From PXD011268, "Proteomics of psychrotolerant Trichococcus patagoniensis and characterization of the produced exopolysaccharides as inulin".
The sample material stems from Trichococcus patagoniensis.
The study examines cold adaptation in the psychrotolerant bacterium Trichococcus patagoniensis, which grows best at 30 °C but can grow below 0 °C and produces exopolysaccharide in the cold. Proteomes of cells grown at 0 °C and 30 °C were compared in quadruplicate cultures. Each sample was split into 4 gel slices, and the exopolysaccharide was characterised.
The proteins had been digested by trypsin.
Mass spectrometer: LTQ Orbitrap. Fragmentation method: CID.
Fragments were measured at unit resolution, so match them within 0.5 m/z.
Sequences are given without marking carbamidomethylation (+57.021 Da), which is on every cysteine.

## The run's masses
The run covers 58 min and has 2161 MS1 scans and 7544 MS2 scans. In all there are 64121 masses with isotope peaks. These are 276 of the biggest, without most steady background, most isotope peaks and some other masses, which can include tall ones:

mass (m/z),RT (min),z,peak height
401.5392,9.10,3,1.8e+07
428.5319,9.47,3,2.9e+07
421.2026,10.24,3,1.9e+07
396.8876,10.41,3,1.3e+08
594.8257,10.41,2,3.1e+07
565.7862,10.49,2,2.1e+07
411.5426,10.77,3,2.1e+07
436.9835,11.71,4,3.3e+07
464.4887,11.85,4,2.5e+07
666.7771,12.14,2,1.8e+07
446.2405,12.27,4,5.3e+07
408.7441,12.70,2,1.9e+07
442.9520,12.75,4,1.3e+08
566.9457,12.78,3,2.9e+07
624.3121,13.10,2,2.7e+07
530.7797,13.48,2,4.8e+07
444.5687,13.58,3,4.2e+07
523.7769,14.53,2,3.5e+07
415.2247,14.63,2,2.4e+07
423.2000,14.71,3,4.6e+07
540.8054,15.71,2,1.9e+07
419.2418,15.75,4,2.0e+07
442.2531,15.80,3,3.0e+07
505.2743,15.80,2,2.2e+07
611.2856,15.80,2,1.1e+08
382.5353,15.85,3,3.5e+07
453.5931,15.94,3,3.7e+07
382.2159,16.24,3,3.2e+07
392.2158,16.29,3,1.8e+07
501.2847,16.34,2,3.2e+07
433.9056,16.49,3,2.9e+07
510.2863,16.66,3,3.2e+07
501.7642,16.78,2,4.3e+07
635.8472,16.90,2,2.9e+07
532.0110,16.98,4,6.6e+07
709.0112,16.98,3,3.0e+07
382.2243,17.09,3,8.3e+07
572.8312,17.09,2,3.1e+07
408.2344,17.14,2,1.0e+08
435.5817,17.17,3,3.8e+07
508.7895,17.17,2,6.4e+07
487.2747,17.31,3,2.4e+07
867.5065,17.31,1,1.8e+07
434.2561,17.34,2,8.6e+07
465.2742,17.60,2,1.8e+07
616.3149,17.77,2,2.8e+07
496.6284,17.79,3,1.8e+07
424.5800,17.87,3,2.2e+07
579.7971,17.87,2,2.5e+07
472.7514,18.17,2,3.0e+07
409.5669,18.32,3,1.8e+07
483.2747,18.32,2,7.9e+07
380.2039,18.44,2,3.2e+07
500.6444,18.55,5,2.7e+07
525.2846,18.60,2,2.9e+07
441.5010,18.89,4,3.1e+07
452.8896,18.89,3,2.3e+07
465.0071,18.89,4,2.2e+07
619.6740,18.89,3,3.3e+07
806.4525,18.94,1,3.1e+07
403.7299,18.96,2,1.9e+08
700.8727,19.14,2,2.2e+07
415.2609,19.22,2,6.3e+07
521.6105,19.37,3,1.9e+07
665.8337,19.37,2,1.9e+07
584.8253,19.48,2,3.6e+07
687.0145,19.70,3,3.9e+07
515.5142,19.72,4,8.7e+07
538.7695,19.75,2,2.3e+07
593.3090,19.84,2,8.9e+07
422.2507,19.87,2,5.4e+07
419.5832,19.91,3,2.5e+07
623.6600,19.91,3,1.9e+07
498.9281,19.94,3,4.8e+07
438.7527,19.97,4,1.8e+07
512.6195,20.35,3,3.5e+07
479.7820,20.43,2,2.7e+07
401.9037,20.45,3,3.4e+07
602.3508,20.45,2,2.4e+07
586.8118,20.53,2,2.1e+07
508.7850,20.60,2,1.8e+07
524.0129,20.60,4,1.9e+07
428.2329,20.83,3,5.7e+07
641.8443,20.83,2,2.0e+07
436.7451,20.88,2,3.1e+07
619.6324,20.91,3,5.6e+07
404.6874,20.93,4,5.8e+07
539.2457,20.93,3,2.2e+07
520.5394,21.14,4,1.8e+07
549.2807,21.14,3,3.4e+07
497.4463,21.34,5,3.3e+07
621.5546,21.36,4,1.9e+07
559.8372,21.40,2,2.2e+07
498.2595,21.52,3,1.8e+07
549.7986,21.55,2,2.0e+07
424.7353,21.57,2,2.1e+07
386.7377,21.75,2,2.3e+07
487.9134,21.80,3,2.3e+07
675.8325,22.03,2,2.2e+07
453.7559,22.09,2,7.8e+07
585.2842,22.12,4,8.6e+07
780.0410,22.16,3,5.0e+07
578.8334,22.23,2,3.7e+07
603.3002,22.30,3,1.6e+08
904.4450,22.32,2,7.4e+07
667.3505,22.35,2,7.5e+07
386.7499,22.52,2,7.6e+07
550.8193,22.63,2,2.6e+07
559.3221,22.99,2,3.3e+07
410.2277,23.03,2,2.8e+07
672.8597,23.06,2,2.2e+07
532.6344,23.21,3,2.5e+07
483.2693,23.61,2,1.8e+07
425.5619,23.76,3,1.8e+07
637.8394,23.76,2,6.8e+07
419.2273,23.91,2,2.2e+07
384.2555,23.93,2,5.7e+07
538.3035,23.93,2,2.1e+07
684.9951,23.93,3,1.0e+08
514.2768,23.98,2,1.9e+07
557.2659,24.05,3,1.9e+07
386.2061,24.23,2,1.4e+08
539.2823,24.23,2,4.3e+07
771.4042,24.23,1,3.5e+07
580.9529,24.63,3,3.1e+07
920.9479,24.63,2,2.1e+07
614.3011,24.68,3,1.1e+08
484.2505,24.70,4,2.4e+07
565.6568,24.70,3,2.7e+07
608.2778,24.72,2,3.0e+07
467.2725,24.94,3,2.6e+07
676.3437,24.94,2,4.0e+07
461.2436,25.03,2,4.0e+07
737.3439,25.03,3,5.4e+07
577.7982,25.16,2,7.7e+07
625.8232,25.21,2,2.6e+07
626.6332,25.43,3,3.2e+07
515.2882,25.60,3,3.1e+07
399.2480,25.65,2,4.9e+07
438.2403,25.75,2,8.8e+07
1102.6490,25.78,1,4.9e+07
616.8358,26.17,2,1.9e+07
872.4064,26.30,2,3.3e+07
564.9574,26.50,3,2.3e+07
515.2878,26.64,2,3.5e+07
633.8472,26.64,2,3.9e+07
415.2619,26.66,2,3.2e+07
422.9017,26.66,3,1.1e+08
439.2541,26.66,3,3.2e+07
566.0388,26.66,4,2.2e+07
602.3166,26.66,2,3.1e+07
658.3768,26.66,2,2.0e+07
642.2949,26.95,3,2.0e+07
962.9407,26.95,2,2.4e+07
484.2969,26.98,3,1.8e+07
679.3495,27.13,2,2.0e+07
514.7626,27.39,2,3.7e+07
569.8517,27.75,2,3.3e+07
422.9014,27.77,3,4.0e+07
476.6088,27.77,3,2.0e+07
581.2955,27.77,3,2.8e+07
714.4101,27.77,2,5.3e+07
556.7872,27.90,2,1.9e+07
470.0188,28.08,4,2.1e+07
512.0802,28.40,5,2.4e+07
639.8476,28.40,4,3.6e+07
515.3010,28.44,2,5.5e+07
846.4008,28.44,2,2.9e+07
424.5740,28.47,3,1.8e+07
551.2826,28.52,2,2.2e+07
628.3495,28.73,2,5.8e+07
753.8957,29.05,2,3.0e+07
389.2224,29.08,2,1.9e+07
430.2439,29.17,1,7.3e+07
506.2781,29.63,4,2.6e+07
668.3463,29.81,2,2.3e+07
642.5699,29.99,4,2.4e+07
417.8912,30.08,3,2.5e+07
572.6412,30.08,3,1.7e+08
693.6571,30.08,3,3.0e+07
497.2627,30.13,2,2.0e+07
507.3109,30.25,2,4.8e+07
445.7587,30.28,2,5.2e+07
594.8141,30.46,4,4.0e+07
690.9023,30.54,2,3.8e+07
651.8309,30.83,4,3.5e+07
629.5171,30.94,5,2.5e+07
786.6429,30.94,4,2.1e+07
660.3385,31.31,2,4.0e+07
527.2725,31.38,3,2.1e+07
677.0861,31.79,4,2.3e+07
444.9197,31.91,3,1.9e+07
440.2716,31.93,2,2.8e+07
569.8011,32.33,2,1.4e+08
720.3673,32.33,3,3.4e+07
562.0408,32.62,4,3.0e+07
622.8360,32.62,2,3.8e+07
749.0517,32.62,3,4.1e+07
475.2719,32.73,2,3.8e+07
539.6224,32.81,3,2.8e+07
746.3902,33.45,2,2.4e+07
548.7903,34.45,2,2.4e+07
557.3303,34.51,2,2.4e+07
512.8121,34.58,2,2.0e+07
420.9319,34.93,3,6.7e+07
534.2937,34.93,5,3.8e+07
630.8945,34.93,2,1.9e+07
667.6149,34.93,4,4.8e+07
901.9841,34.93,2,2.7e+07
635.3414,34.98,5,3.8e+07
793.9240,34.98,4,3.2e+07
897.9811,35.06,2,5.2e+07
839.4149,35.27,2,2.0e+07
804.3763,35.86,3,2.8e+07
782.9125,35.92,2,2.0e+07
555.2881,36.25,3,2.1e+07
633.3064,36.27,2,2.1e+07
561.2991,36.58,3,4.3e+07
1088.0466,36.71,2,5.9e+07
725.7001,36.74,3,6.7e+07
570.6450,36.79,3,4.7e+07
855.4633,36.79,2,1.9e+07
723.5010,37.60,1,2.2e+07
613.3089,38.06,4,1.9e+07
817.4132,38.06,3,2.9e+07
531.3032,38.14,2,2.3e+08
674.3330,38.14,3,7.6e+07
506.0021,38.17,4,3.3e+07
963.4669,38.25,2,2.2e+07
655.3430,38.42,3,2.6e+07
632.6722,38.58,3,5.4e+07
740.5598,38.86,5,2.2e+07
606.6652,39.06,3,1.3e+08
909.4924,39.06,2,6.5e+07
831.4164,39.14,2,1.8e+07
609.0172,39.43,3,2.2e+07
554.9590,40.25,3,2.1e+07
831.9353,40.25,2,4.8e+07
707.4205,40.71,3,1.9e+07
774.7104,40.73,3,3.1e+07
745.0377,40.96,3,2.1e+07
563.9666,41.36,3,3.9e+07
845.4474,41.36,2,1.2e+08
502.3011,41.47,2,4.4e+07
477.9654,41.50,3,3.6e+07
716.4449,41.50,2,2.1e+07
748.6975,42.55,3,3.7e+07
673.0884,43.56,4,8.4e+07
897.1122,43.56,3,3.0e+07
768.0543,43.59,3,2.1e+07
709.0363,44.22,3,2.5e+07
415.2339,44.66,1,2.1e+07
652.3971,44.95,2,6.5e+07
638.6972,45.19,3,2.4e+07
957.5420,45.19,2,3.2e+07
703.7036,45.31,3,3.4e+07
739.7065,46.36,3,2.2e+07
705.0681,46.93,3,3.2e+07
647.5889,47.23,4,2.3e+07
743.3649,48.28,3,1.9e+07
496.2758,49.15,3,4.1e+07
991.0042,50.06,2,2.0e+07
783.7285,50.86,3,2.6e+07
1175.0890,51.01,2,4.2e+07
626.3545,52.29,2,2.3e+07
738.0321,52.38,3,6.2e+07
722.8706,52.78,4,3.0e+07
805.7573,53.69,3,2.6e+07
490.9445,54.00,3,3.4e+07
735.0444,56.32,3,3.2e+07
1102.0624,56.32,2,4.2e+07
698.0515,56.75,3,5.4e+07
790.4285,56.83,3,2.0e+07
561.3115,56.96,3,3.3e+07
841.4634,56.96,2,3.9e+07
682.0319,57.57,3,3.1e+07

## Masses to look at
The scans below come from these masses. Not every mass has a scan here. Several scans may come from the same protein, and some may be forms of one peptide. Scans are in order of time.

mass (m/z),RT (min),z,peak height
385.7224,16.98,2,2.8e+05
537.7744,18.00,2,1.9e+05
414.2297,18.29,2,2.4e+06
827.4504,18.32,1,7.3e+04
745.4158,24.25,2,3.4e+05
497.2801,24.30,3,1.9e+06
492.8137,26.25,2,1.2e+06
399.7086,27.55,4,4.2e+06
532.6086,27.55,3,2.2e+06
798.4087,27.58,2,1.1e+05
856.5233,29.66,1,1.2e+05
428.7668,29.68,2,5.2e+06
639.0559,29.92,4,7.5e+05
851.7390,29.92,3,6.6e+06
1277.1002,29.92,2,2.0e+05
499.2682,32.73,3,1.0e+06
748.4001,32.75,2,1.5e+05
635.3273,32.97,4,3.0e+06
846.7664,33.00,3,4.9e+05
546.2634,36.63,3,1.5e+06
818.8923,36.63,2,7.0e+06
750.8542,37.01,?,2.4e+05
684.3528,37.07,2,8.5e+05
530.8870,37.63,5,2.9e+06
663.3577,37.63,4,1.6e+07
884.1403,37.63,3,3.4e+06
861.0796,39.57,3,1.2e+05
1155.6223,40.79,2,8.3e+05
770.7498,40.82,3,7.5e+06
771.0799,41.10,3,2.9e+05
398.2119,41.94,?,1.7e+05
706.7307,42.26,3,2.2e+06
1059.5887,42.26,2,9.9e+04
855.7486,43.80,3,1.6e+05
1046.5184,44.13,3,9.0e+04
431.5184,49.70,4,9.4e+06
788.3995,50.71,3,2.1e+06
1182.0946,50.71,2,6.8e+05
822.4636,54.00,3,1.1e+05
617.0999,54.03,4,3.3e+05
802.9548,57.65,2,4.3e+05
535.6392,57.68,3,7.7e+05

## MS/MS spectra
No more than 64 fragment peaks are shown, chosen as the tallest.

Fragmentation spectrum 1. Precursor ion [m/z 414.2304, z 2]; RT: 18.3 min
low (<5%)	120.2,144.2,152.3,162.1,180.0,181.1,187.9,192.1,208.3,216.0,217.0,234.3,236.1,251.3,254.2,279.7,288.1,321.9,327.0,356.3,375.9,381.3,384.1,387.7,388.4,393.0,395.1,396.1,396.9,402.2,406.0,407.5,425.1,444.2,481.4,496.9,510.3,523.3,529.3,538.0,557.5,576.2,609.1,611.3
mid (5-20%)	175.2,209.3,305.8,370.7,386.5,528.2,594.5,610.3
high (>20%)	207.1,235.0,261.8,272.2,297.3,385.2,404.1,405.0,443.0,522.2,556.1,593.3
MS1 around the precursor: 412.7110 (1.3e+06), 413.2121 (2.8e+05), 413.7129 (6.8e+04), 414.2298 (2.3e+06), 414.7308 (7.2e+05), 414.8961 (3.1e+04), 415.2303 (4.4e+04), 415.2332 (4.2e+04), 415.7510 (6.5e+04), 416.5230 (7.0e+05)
Ranking: {"SFAHLPR": "almost certain"}
From: UDP-N-acetylmuramoyl-tripeptide--D-alanyl-D-alanine ligase (murF, A0A2T5IF31)
Marked peaks:
120.2  imm. F
175.2  y_1
207.1  a_2
235.0  b_2
261.8  y_4^2
272.2  y_2
288.1  b_3-H2O
297.3  y_5^2
305.8  b_3
370.7  y_6^2
385.2  y_3
405.0  precursor-H2O^2
443.0  b_4
444.2  b_4 isotope
522.2  y_4
523.3  y_4 isotope
556.1  b_5
593.3  y_5

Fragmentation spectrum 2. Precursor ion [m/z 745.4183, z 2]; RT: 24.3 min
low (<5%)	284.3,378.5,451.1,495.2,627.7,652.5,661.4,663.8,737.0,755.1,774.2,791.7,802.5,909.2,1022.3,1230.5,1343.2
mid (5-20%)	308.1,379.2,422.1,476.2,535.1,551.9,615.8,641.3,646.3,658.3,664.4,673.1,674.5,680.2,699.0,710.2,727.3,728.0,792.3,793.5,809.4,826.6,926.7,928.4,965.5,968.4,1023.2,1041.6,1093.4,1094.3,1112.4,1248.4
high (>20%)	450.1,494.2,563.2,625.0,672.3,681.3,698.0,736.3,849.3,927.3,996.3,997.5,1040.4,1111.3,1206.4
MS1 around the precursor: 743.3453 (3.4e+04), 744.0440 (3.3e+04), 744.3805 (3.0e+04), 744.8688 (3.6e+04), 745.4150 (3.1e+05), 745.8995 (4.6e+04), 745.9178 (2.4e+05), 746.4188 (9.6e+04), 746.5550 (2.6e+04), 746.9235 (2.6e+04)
Ranking: {"AAVHAITQGFPLHK": "almost certain"}
From: Serine hydroxymethyltransferase (glyA, A0A2T5IN50)
Marked peaks:
379.2  b_4 or y_3-H2O
422.1  a_5
450.1  b_5
451.1  b_5 isotope
476.2  y_4-H2O
494.2  y_4
495.2  y_4 isotope
535.1  a_6
563.2  b_6
625.0  y_11^2
641.3  y_5
646.3  b_7-H2O
664.4  b_7
672.3  b_13^2
674.5  y_12^2
680.2  y_6-H2O
681.3  y_6-NH3
710.2  y_13^2
736.3  precursor-H2O^2
774.2  b_8-H2O
792.3  b_8
793.5  b_8 isotope
809.4  y_7-NH3
849.3  b_9
909.2  y_8-H2O
927.3  y_8
928.4  y_8 isotope
996.3  b_10
997.5  b_10 isotope
1022.3  y_9-H2O
1040.4  y_9
1041.6  y_9 isotope
1093.4  b_11
1111.3  y_10
1112.4  y_10 isotope
1206.4  b_12
1230.5  y_11-H2O
1248.4  y_11

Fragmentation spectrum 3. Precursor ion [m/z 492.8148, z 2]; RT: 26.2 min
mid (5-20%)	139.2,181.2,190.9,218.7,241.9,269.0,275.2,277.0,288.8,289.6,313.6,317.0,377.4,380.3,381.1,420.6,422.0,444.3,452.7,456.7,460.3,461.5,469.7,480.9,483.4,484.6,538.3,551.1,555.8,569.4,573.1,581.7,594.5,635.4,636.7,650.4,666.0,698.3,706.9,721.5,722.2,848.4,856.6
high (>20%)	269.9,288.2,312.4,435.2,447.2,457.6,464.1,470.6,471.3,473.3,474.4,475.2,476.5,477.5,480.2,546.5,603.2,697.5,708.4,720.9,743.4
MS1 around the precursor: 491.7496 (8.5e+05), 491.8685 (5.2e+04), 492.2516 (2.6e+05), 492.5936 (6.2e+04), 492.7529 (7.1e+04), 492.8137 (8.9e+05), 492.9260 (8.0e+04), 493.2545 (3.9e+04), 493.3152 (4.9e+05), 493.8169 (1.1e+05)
Ranking: {"KIAVLGDIR": "more likely than not"}
From: UDP-N-acetylmuramoyl-tripeptide--D-alanyl-D-alanine ligase (murF, A0A2T5IF31), if the peptide is right
Marked peaks:
288.2  y_2
460.3  y_4
697.5  b_7
743.4  y_7
856.6  y_8

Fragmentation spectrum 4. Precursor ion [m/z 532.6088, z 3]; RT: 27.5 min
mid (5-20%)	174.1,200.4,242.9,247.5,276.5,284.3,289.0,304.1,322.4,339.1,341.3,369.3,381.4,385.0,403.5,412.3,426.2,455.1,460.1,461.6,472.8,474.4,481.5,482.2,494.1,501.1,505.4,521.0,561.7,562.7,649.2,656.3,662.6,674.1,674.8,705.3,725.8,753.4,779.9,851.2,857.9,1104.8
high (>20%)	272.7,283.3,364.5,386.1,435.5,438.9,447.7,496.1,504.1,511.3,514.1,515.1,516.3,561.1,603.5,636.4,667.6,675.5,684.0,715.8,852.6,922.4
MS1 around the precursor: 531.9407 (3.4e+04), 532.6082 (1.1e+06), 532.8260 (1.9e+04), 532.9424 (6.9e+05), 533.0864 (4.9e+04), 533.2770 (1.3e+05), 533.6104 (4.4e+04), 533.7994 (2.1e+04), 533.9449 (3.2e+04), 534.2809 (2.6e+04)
Ranking: {"M(+15.99)DKELFAAIEKER": "almost certain"}
From: Serine hydroxymethyltransferase (glyA, A0A2T5IN50)
Marked peaks:
272.7  y_7^3
304.1  y_2
426.2  b_7^2
461.6  b_8^2
603.5  y_10^2
656.3  y_5-H2O
667.6  y_11^2
922.4  b_8

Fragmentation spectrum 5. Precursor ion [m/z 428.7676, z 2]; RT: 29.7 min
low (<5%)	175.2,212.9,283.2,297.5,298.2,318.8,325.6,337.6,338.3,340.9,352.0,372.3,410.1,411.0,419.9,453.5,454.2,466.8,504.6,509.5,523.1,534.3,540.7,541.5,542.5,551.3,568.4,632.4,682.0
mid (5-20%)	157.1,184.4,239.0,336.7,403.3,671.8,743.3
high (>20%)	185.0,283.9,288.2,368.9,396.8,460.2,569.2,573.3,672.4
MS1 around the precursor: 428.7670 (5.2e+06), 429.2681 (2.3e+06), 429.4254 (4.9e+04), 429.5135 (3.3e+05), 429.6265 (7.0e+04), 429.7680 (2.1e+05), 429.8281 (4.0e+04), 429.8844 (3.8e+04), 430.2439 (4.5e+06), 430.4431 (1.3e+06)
Ranking: {"IAVLGDIR": "almost certain"}
From: UDP-N-acetylmuramoyl-tripeptide--D-alanyl-D-alanine ligase (murF, A0A2T5IF31)
Marked peaks:
185.0  b_2
283.9  b_3
288.2  y_2
336.7  y_6^2
403.3  y_3
454.2  b_5
460.2  y_4
569.2  b_6
573.3  y_5
672.4  y_6
743.3  y_7

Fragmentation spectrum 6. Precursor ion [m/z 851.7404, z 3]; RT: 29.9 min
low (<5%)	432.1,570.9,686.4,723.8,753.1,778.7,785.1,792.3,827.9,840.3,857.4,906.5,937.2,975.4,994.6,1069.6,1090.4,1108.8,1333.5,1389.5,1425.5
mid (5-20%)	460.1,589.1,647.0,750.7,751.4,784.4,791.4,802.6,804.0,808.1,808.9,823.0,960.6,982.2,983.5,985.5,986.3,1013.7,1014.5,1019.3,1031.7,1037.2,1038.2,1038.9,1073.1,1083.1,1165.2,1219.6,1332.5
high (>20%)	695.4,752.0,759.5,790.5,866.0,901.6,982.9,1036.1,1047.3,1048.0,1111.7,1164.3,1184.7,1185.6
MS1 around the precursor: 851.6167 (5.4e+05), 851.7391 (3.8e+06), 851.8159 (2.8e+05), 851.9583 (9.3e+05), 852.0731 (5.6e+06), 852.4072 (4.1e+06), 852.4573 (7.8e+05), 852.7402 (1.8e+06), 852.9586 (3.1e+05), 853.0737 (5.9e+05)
Ranking: {"AIFGAEYANVQPHSGSQANMAAYR": "almost certain"}
From: Serine hydroxymethyltransferase (glyA, A0A2T5IN50)
Marked peaks:
460.1  b_5
570.9  b_6-H2O
589.1  b_6
647.0  y_12^2
695.4  y_13^2
750.7  y_14-NH3^2 or y_14-H2O^2
752.0  b_7
753.1  b_7 isotope
759.5  y_14^2
790.5  y_22^3
808.9  y_15^2
823.0  b_8
866.0  y_16^2
901.6  y_17^2
937.2  b_9
982.9  y_18^2
1019.3  b_10-NH3
1036.1  b_10
1047.3  y_19^2
1083.1  y_20^2
1111.7  y_21^2
1164.3  b_11
1165.2  b_11 isotope
1184.7  y_22^2
1389.5  y_13

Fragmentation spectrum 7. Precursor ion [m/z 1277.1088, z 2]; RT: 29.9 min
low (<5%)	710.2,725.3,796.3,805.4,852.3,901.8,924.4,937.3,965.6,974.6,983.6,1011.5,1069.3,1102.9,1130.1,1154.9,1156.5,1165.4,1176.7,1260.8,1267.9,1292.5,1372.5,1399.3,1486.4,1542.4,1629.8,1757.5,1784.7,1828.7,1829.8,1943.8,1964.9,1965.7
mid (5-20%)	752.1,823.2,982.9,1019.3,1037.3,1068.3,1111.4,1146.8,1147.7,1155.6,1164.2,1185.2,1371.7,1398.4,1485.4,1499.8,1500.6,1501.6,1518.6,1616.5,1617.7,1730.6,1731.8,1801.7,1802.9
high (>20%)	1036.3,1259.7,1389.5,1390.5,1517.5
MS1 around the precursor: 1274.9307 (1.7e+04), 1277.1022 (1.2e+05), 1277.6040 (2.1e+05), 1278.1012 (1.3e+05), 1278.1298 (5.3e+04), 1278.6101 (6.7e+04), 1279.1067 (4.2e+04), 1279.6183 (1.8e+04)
Same neutral mass as scan 6, at another charge and at about the same time. Recurring here: scan 6's b_8, b_9, b_10, b_11, y_13, y_18^2, y_21^2 and y_22^2.
Ranking: {"AIFGAEYANVQPHSGSQANMAAYR": "almost certain"}
From: Serine hydroxymethyltransferase (glyA, A0A2T5IN50)
Marked peaks:
725.3  y_6
752.1  b_7
796.3  y_7
823.2  b_8
937.3  b_9
982.9  y_18^2
1019.3  b_10-NH3
1036.3  b_10
1037.3  b_10 isotope
1068.3  y_10
1069.3  y_10 isotope
1111.4  y_21^2
1164.2  b_11
1185.2  y_22^2
1267.9  precursor-H2O^2
1292.5  y_12
1389.5  y_13
1390.5  y_13 isotope
1398.4  b_13
1399.3  b_13 isotope
1485.4  b_14
1486.4  b_14 isotope
1517.5  y_14
1518.6  y_14 isotope
1542.4  b_15
1616.5  y_15
1617.7  y_15 isotope
1730.6  y_16
1757.5  b_17
1801.7  y_17
1802.9  y_17 isotope
1828.7  b_18
1829.8  b_18 isotope

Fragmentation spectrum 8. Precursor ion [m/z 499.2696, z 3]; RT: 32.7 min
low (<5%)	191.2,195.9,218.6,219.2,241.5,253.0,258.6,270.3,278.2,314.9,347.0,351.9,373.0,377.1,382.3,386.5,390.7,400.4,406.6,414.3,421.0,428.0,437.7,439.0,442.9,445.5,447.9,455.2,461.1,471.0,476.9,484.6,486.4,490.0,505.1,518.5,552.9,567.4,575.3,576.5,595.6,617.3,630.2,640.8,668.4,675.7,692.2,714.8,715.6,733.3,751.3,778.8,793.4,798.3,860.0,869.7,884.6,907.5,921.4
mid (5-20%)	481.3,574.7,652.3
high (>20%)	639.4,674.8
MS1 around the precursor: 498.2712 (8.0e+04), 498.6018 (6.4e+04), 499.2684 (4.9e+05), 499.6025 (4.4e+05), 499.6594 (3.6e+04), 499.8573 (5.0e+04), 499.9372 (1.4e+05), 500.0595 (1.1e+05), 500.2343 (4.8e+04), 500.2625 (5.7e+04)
Ranking: {"FAEINAVVFDSRK": "almost certain"}
From: UDP-N-acetylmuramoyl-tripeptide--D-alanyl-D-alanine ligase (murF, A0A2T5IF31)
Marked peaks:
219.2  b_2
518.5  y_9^2
574.7  y_10^2
575.3  b_5
639.4  y_11^2
652.3  y_5
674.8  y_12^2
751.3  y_6

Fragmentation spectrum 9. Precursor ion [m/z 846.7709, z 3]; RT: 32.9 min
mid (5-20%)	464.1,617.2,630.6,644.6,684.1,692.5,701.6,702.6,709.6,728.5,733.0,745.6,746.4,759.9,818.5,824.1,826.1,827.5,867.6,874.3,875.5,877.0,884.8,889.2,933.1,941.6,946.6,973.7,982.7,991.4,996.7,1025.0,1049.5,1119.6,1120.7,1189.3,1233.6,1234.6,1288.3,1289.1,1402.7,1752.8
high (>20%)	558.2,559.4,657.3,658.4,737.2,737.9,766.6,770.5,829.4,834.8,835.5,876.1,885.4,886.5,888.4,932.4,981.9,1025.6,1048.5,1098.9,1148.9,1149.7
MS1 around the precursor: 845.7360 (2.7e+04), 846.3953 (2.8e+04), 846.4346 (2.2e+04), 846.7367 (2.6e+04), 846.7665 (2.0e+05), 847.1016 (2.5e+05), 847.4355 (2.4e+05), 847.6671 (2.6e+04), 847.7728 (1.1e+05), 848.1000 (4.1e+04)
Ranking: {"QLTFGTDEKDAVNAYDIVPGKTR": "almost certain"}
From: UDP-N-acetylmuramoyl-tripeptide--D-alanyl-D-alanine ligase (murF, A0A2T5IF31)
Marked peaks:
558.2  y_5
559.4  y_5 isotope
617.2  y_11^2
657.3  y_6
658.4  y_6 isotope
702.6  y_13^2
733.0  y_20^3
759.9  y_14^2
766.6  y_21^3
770.5  y_7
818.5  b_15-H2O^2
824.1  y_15^2
827.5  b_15^2
874.3  b_8-H2O
884.8  b_16^2
885.4  y_8
886.5  y_8 isotope
888.4  y_16^2
932.4  b_17-H2O^2
941.6  b_17^2
981.9  b_18-H2O^2
991.4  b_18^2
996.7  y_18^2
1025.0  y_19^2
1048.5  y_9
1049.5  y_9 isotope
1098.9  y_20^2
1119.6  y_10
1120.7  y_10 isotope
1148.9  y_21^2
1233.6  y_11
1234.6  y_11 isotope

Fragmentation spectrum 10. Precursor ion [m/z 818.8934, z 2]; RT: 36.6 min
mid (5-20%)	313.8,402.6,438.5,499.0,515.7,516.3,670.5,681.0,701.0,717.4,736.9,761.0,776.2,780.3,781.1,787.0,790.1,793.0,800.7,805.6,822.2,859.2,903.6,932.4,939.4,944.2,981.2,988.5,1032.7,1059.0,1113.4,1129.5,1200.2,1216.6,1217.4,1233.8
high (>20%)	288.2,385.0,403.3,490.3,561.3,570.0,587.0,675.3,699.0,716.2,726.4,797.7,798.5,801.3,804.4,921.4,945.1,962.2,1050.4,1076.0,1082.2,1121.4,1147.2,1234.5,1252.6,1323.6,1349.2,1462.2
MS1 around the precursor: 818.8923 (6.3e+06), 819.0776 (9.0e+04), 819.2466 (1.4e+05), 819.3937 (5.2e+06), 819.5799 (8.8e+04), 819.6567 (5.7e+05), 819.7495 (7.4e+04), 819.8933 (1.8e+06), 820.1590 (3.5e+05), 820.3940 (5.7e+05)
Ranking: {"NAQAMAEVFNASDLR": "almost certain"}
From: Serine hydroxymethyltransferase (glyA, A0A2T5IN50)
Marked peaks:
288.2  y_2
313.8  b_3
385.0  b_4
402.6  y_7-H2O^2
403.3  y_3
490.3  y_4
499.0  b_5-NH3
516.3  b_5
561.3  y_5
587.0  b_6
675.3  y_6
716.2  b_7
717.4  b_7 isotope
726.4  y_13^2
804.4  y_7-H2O
822.2  y_7
903.6  y_8-H2O
921.4  y_8
944.2  b_9-H2O
962.2  b_9
1050.4  y_9
1121.4  y_10
1129.5  b_11-H2O
1216.6  b_12-H2O
1217.4  b_12-NH3
1234.5  b_12
1252.6  y_11
1323.6  y_12

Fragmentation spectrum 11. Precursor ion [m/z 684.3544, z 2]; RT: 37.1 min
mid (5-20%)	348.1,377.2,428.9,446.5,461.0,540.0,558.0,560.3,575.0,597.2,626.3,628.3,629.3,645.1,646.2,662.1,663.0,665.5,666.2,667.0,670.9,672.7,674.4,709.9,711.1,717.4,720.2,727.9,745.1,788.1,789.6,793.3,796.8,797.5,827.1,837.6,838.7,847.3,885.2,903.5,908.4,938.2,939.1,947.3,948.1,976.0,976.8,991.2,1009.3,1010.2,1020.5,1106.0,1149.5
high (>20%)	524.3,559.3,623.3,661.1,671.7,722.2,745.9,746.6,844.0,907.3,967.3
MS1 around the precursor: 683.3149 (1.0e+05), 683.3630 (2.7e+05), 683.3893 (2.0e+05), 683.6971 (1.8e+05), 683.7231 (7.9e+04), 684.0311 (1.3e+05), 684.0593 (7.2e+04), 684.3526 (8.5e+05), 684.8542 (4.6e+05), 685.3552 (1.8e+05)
Compared with scan 8, this peptide measures about 128.09 Da lighter. Recurring here: scan 8's b_5. Shifted by that mass: that scan's y_5 to 524.3 (y_4 here), y_6 to 623.3 (y_5 here).
Ranking: {"FAEINAVVFDSR": "almost certain"}
From: UDP-N-acetylmuramoyl-tripeptide--D-alanyl-D-alanine ligase (murF, A0A2T5IF31)
Marked peaks:
348.1  b_3
377.2  y_3
461.0  b_4
524.3  y_4
558.0  b_5-NH3
575.0  b_5
623.3  y_5
628.3  b_6-H2O
629.3  b_6-NH3
646.2  b_6
722.2  y_6
745.1  b_7
793.3  y_7
907.3  y_8
908.4  y_8 isotope
1020.5  y_9
1149.5  y_10

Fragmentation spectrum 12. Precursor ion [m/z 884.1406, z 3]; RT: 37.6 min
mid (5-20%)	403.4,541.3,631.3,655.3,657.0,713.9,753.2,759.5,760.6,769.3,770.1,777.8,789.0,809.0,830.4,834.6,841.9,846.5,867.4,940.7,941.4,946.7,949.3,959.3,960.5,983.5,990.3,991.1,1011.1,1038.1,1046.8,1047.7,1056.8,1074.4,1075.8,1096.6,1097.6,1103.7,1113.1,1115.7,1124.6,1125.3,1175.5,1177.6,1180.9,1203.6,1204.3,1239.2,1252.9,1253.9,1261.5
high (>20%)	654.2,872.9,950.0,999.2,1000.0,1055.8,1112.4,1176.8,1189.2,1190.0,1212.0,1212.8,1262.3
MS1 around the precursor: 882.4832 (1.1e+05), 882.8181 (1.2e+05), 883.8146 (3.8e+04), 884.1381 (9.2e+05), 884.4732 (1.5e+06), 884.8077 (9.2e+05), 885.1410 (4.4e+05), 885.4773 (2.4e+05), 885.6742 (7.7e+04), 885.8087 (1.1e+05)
Ranking: {"KVAELIVETIQNHTDEAKLDEVR": "almost certain"}
From: Serine hydroxymethyltransferase (glyA, A0A2T5IN50)
Marked peaks:
403.4  y_3
541.3  b_5
631.3  y_5
657.0  y_11^2
713.9  y_12^2
759.5  y_6
777.8  y_13^2
789.0  b_14^2
830.4  y_7
834.6  y_14^2
846.5  b_15^2
940.7  y_16-H2O^2
946.7  b_17^2
959.3  y_8
983.5  b_9
999.2  y_17^2
1055.8  y_18^2
1074.4  y_9
1096.6  b_10
1112.4  y_19^2
1115.7  b_20-H2O^2
1124.6  b_20^2
1175.5  y_10
1176.8  y_20^2
1189.2  b_21^2
1212.0  y_21^2

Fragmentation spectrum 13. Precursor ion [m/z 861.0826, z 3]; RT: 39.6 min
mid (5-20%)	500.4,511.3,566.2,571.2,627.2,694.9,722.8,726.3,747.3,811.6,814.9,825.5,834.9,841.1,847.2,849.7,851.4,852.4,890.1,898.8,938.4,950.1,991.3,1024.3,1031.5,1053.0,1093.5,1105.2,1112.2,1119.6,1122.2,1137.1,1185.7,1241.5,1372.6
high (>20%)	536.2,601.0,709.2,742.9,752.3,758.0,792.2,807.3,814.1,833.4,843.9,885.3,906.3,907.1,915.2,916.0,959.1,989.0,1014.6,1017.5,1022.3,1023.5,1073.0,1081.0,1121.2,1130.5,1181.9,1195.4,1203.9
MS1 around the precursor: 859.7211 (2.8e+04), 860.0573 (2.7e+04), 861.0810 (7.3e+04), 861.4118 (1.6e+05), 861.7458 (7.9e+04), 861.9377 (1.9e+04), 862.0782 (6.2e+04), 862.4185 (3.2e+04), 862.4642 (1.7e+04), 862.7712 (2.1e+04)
Ranking: {"ERQENGIELIASENFVSEDVM(+15.99)R": "almost certain"}
From: Serine hydroxymethyltransferase (glyA, A0A2T5IN50)
Marked peaks:
536.2  y_4
627.2  b_11^2
752.3  y_6
792.2  b_14^2
833.4  y_7-H2O
851.4  y_7
915.2  b_16^2
938.4  b_8-H2O
959.1  b_17^2
1023.5  b_18^2
1081.0  b_19^2
1130.5  b_20^2
1203.9  b_21^2
1241.5  y_10

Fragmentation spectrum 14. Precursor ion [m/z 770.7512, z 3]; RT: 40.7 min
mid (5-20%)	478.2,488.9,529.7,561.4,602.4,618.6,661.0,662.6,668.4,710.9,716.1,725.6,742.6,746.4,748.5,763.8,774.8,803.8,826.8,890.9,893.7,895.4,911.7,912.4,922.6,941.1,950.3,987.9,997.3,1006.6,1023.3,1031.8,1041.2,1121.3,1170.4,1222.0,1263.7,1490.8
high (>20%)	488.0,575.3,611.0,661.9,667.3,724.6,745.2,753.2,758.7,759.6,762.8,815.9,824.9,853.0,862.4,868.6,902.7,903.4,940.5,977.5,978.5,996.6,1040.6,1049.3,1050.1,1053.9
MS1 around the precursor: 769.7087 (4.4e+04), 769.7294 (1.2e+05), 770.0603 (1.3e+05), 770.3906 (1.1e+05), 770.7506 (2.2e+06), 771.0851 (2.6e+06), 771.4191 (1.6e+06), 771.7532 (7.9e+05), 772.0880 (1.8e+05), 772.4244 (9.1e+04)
Ranking: {"VISGGTDNHLLLLDVTSSGLNGK": "almost certain"}
From: Serine hydroxymethyltransferase (glyA, A0A2T5IN50)
Marked peaks:
575.3  y_6
611.0  b_12^2
667.3  b_13^2
724.6  b_14^2
824.9  b_16^2
862.4  y_9
868.6  b_17^2
940.5  b_19^2
977.5  y_10
1049.3  y_21^2
1053.9  b_21^2

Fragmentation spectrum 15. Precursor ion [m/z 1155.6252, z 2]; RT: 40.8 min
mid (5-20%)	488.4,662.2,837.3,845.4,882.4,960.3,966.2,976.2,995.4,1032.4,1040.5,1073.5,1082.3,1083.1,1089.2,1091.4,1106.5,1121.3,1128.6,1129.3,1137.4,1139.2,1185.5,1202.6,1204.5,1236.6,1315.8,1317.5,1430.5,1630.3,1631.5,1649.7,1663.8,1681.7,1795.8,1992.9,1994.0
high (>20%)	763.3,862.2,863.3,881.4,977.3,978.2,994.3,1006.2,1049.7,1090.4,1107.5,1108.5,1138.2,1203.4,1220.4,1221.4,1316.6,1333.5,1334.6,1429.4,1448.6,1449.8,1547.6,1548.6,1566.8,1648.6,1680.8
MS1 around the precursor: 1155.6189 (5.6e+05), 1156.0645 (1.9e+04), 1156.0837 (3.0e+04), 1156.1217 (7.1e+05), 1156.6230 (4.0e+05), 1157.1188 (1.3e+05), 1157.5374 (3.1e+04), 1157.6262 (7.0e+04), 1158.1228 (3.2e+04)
The same neutral mass as scan 14, in a different charge state and at about the same time. The peaks in common include scan 14's y_9, y_10 and y_21^2.
Ranking: {"VISGGTDNHLLLLDVTSSGLNGK": "almost certain"}
From: Serine hydroxymethyltransferase (glyA, A0A2T5IN50)
Marked peaks:
488.4  y_5
662.2  y_7
763.3  y_8
845.4  y_9-NH3
862.2  y_9
881.4  b_9
882.4  b_9 isotope
960.3  y_10-NH3
966.2  a_10
976.2  b_10-H2O
977.3  y_10
978.2  y_10 isotope
994.3  b_10
995.4  b_10 isotope
1006.2  y_20^2
1040.5  y_21-H2O^2
1049.7  y_21^2
1089.2  b_11-H2O
1090.4  y_11
1091.4  y_11 isotope
1107.5  b_11
1108.5  b_11 isotope
1185.5  y_12-H2O
1202.6  b_12-H2O
1203.4  y_12
1204.5  y_12 isotope
1220.4  b_12
1221.4  b_12 isotope
1316.6  y_13
1317.5  y_13 isotope
1333.5  b_13
1334.6  b_13 isotope
1429.4  y_14
1448.6  b_14
1547.6  b_15
1548.6  b_15 isotope
1566.8  y_15
1648.6  b_16
1649.7  b_16 isotope
1663.8  y_16-NH3
1680.8  y_16
1681.7  y_16 isotope
1795.8  y_17
1992.9  b_20
1994.0  b_20 isotope

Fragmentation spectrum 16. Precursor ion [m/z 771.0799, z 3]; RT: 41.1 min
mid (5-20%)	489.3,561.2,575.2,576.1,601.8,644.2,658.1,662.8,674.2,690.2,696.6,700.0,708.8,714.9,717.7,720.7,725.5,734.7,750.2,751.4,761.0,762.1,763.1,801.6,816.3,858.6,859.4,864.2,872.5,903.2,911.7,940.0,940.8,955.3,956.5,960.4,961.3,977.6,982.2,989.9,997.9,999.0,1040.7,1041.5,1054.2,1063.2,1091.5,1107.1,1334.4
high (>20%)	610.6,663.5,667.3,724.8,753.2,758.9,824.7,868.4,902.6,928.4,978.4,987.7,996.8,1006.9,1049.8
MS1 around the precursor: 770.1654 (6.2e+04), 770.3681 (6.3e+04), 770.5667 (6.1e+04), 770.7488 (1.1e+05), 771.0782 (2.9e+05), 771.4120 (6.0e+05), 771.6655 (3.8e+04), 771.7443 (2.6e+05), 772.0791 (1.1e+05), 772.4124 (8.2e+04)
Compared with scan 14, this peptide measures about 0.99 Da heavier. Recurring here: that scan's b_12^2, b_13^2, b_14^2, b_16^2, b_17^2 and y_21^2.
Ranking: {"VISGGTDNHLLLLDVTSSGLN(+0.98)GK": "more likely than not"}
From: Serine hydroxymethyltransferase (glyA, A0A2T5IN50), if the peptide is right
Marked peaks:
489.3  y_5
576.1  y_6
610.6  b_12^2
667.3  b_13^2
724.8  b_14^2
824.7  b_16^2
868.4  b_17^2
960.4  y_10-H2O
978.4  y_10
996.8  b_20^2
1049.8  y_21^2
1091.5  y_11

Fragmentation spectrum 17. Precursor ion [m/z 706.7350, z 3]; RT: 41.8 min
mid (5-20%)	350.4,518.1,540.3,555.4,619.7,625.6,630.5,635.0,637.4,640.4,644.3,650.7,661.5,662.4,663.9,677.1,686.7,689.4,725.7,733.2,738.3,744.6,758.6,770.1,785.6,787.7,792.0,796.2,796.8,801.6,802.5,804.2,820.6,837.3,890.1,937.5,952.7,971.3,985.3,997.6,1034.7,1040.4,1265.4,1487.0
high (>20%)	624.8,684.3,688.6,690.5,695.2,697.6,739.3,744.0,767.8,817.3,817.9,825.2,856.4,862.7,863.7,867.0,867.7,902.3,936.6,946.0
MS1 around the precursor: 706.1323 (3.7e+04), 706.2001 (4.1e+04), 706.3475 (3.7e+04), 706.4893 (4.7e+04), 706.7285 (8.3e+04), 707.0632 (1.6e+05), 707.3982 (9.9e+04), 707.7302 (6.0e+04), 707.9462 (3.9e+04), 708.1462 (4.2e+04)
Ranking: {"LNSAVFPGIQGGPLEHVIAAK": "highly likely"}
From: Serine hydroxymethyltransferase (glyA, A0A2T5IN50)
Marked peaks:
518.1  y_10^2
619.7  b_13^2
744.0  y_15^2
817.3  y_16^2
867.0  y_17^2
902.3  y_18^2
946.0  y_19^2
1034.7  y_10

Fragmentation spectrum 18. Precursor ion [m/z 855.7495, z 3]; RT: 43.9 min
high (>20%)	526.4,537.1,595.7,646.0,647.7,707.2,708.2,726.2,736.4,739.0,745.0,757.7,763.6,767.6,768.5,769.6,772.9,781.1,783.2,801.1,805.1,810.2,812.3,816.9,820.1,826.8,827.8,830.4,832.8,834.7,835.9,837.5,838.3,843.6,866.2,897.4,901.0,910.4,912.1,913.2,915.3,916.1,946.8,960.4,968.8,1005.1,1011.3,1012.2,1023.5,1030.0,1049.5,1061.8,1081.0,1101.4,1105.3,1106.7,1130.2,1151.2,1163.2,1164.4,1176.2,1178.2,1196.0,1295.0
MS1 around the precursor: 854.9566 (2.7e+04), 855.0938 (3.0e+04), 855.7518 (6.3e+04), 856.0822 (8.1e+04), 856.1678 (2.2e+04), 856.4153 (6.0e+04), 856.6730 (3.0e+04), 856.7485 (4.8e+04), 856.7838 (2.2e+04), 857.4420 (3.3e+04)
Against scan 13, the neutral mass is about 16.00 Da lighter. Shared peaks include scan 13's b_16^2, b_18^2 and b_19^2. Moved by the same mass, divided by the ion's charge: scan 13's b_21^2 to 1196.0, y_6 to 736.4.
Ranking: {"ERQENGIELIASENFVSEDVMR": "highly likely"}
From: Serine hydroxymethyltransferase (glyA, A0A2T5IN50)
Marked peaks:
736.4  y_6
866.2  b_15^2
915.3  b_16^2
1023.5  b_18^2
1081.0  b_19^2
1196.0  b_21^2

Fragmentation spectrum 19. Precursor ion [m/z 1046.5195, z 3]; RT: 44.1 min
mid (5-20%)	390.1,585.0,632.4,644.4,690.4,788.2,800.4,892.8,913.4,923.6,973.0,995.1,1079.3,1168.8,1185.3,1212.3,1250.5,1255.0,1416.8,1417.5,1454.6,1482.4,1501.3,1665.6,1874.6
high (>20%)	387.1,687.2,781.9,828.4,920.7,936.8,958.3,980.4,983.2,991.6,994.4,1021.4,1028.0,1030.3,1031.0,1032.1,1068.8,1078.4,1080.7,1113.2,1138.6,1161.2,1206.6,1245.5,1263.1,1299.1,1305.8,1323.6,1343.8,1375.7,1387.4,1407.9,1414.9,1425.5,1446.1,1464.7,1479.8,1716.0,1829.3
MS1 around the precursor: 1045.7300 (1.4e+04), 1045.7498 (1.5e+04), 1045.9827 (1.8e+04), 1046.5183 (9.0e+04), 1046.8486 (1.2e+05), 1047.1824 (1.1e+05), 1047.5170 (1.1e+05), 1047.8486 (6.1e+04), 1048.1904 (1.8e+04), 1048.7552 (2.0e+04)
Ranking: {"TQWLNGVNGSQLLNDAYNASPTSM(+15.99)TAVLR": "highly likely"}
From: UDP-N-acetylmuramoyl-tripeptide--D-alanyl-D-alanine ligase (murF, A0A2T5IF31)
Marked peaks:
387.1  y_3
632.4  y_12^2
913.4  b_8
920.7  y_17^2
991.6  y_9
995.1  b_18^2
1021.4  b_19-H2O^2
1030.3  b_19^2
1032.1  y_19-H2O^2
1078.4  y_10
1079.3  y_10 isotope
1113.2  y_21^2
1161.2  y_22-H2O^2
1185.3  b_11
1416.8  b_27-H2O^2
1425.5  b_27^2
1454.6  y_27^2
1482.4  b_28^2

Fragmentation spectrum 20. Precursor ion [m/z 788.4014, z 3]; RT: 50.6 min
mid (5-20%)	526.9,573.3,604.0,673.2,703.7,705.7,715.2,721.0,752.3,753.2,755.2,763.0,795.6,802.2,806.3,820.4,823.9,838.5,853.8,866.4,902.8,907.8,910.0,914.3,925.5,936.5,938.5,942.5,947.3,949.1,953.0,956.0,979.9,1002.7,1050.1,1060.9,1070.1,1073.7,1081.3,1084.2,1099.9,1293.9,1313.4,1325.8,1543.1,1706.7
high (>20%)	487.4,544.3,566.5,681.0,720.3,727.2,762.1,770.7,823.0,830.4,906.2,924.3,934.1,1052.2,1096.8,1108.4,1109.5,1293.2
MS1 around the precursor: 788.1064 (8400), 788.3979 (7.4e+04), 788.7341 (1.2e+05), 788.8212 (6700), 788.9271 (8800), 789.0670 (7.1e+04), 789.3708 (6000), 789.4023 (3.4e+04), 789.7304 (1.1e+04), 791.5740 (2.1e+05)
Ranking: {"AVSFFEAATPEYTEYIGQVIK": "almost certain"}
From: Serine hydroxymethyltransferase (glyA, A0A2T5IN50)
Marked peaks:
487.4  y_4
544.3  y_5
681.0  b_6
720.3  y_12^2
752.3  b_7
770.7  y_13^2
806.3  y_14^2
820.4  y_7
823.0  b_8
823.9  b_8 isotope
853.8  b_15^2
906.2  b_9-H2O or y_16^2
924.3  b_9
979.9  y_17^2
1002.7  b_18^2
1052.2  b_19^2
1096.8  y_19^2
1099.9  b_20-H2O^2
1313.4  b_12
1706.7  b_15

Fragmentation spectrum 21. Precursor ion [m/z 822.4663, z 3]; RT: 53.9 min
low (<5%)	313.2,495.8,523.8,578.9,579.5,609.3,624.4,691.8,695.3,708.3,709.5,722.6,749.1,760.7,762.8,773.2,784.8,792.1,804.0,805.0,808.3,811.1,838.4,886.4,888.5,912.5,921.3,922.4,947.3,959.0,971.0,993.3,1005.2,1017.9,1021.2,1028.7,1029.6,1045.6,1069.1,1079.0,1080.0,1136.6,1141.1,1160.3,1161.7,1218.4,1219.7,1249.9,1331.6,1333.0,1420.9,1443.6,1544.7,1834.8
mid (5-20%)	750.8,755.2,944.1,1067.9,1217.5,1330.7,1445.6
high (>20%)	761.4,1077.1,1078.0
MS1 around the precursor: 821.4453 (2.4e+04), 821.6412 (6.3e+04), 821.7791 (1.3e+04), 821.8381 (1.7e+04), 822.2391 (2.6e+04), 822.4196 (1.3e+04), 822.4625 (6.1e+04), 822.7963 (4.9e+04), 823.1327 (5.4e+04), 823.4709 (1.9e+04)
Ranking: {"LAKPDVAIITLIGDSHLEFLGSR": "almost certain"}
From: UDP-N-acetylmuramoyl-tripeptide--D-alanyl-D-alanine ligase (murF, A0A2T5IF31)
Marked peaks:
313.2  b_3
609.3  y_11^2
624.4  b_6
695.3  b_7
708.3  y_6
722.6  y_13^2
761.4  y_21^3
773.2  y_14^2
808.3  b_8
912.5  y_17-H2O^2
944.1  b_18^2
1028.7  y_19^2
1045.6  y_9
1077.1  y_20^2
1141.1  y_21^2
1217.5  y_11
1218.4  y_11 isotope
1330.7  y_12
1331.6  y_12 isotope
1420.9  b_14
1443.6  y_13
1544.7  y_14

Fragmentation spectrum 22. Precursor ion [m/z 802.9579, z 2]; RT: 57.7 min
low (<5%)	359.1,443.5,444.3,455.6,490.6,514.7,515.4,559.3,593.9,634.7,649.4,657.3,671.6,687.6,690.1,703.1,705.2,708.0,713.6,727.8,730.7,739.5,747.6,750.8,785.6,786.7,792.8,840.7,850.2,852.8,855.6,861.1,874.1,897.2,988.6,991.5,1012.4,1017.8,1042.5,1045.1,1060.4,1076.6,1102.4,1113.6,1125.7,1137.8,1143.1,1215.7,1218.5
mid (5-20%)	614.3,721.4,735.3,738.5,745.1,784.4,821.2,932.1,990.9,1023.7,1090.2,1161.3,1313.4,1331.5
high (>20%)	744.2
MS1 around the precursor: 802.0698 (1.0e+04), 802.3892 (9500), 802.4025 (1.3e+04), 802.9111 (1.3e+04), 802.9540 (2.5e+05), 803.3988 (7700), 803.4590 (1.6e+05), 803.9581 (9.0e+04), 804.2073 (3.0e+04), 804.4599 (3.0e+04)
Ranking: {"SSFGTDLLAVVAGLRV": "almost certain"}
From: UDP-N-acetylmuramoyl-tripeptide--D-alanyl-D-alanine ligase (murF, A0A2T5IF31)
Marked peaks:
444.3  y_4
515.4  y_5
614.3  y_6
690.1  b_7-H2O
744.2  b_15^2
784.4  y_8
821.2  b_8
991.5  b_10
1090.2  b_11
1125.7  y_11
1161.3  b_12
1218.5  b_13
1313.4  b_14-H2O
1331.5  b_14

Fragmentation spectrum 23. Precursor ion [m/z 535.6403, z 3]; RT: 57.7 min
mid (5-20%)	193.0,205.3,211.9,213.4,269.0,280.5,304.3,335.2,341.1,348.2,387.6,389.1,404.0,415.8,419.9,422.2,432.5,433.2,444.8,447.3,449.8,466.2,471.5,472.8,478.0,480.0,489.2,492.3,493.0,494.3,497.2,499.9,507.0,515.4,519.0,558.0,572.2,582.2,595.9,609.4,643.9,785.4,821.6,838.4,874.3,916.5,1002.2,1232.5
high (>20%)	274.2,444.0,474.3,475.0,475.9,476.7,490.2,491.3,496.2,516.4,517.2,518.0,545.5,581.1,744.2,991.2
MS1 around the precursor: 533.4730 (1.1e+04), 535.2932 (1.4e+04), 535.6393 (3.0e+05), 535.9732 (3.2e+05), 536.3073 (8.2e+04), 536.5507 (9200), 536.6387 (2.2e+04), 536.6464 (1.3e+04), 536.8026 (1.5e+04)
Same neutral mass as scan 22, in a different charge state and at about the same time. Recurring here: scan 22's b_8, b_15^2, y_4 and y_5.
Ranking: {"SSFGTDLLAVVAGLRV": "almost certain"}
From: UDP-N-acetylmuramoyl-tripeptide--D-alanyl-D-alanine ligase (murF, A0A2T5IF31)
Marked peaks:
274.2  y_2
304.3  b_3-H2O
444.0  y_4
449.8  y_9^2
480.0  b_5
496.2  b_10^2
515.4  y_5
581.1  b_12^2
744.2  b_15^2
821.6  b_8

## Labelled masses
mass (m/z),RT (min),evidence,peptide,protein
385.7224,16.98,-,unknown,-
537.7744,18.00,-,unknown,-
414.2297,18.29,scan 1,SFAHLPR,murF
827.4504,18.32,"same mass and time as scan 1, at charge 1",SFAHLPR,murF
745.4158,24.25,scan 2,AAVHAITQGFPLHK,glyA
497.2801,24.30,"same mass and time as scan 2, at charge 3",AAVHAITQGFPLHK,glyA
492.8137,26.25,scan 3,KIAVLGDIR (uncertain),"murF, if the peptide is right"
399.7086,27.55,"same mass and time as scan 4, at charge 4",M(+15.99)DKELFAAIEKER,glyA
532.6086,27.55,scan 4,M(+15.99)DKELFAAIEKER,glyA
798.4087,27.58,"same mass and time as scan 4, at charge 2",M(+15.99)DKELFAAIEKER,glyA
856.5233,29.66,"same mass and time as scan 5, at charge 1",IAVLGDIR,murF
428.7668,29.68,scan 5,IAVLGDIR,murF
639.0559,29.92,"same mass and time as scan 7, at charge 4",AIFGAEYANVQPHSGSQANMAAYR,glyA
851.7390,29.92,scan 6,AIFGAEYANVQPHSGSQANMAAYR,glyA
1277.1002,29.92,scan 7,AIFGAEYANVQPHSGSQANMAAYR,glyA
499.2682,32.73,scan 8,FAEINAVVFDSRK,murF
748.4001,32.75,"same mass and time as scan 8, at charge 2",FAEINAVVFDSRK,murF
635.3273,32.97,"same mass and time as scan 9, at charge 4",QLTFGTDEKDAVNAYDIVPGKTR,murF
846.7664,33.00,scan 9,QLTFGTDEKDAVNAYDIVPGKTR,murF
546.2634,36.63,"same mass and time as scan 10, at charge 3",NAQAMAEVFNASDLR,glyA
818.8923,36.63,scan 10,NAQAMAEVFNASDLR,glyA
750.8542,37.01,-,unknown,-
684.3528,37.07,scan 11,FAEINAVVFDSR,murF
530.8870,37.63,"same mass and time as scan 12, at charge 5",KVAELIVETIQNHTDEAKLDEVR,glyA
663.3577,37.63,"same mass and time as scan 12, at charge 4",KVAELIVETIQNHTDEAKLDEVR,glyA
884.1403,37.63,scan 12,KVAELIVETIQNHTDEAKLDEVR,glyA
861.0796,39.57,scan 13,ERQENGIELIASENFVSEDVM(+15.99)R,glyA
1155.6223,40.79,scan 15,VISGGTDNHLLLLDVTSSGLNGK,glyA
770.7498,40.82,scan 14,VISGGTDNHLLLLDVTSSGLNGK,glyA
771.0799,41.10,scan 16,VISGGTDNHLLLLDVTSSGLN(+0.98)GK (uncertain),"glyA, if the peptide is right"
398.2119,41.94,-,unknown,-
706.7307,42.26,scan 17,LNSAVFPGIQGGPLEHVIAAK,glyA
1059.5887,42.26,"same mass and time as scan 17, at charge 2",LNSAVFPGIQGGPLEHVIAAK,glyA
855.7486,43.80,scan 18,ERQENGIELIASENFVSEDVMR,glyA
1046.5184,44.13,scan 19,TQWLNGVNGSQLLNDAYNASPTSM(+15.99)TAVLR,murF
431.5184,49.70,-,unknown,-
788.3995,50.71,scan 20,AVSFFEAATPEYTEYIGQVIK,glyA
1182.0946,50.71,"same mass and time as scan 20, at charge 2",AVSFFEAATPEYTEYIGQVIK,glyA
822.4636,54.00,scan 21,LAKPDVAIITLIGDSHLEFLGSR,murF
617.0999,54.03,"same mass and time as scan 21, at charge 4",LAKPDVAIITLIGDSHLEFLGSR,murF
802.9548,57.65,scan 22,SSFGTDLLAVVAGLRV,murF
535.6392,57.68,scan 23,SSFGTDLLAVVAGLRV,murF

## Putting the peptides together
- Scans 1, 5, 8, 9, 11, 19, 21, 22 and 23: 8 peptides of UDP-N-acetylmuramoyl-tripeptide--D-alanyl-D-alanine ligase (murF, A0A2T5IF31). These scans cover residues 24-36, 178-200, 241-263, 320-355, 360-367 and 443-458 of its 458 residues. Scan 3 may belong here too.
- Scans 2, 4, 6, 7, 10, 12, 13, 14, 15, 17, 18 and 20: 9 peptides of Serine hydroxymethyltransferase (glyA, A0A2T5IN50). These scans cover residues 1-35, 74-97, 240-319 and 369-405 of its 412 residues. Scan 16 may belong here too.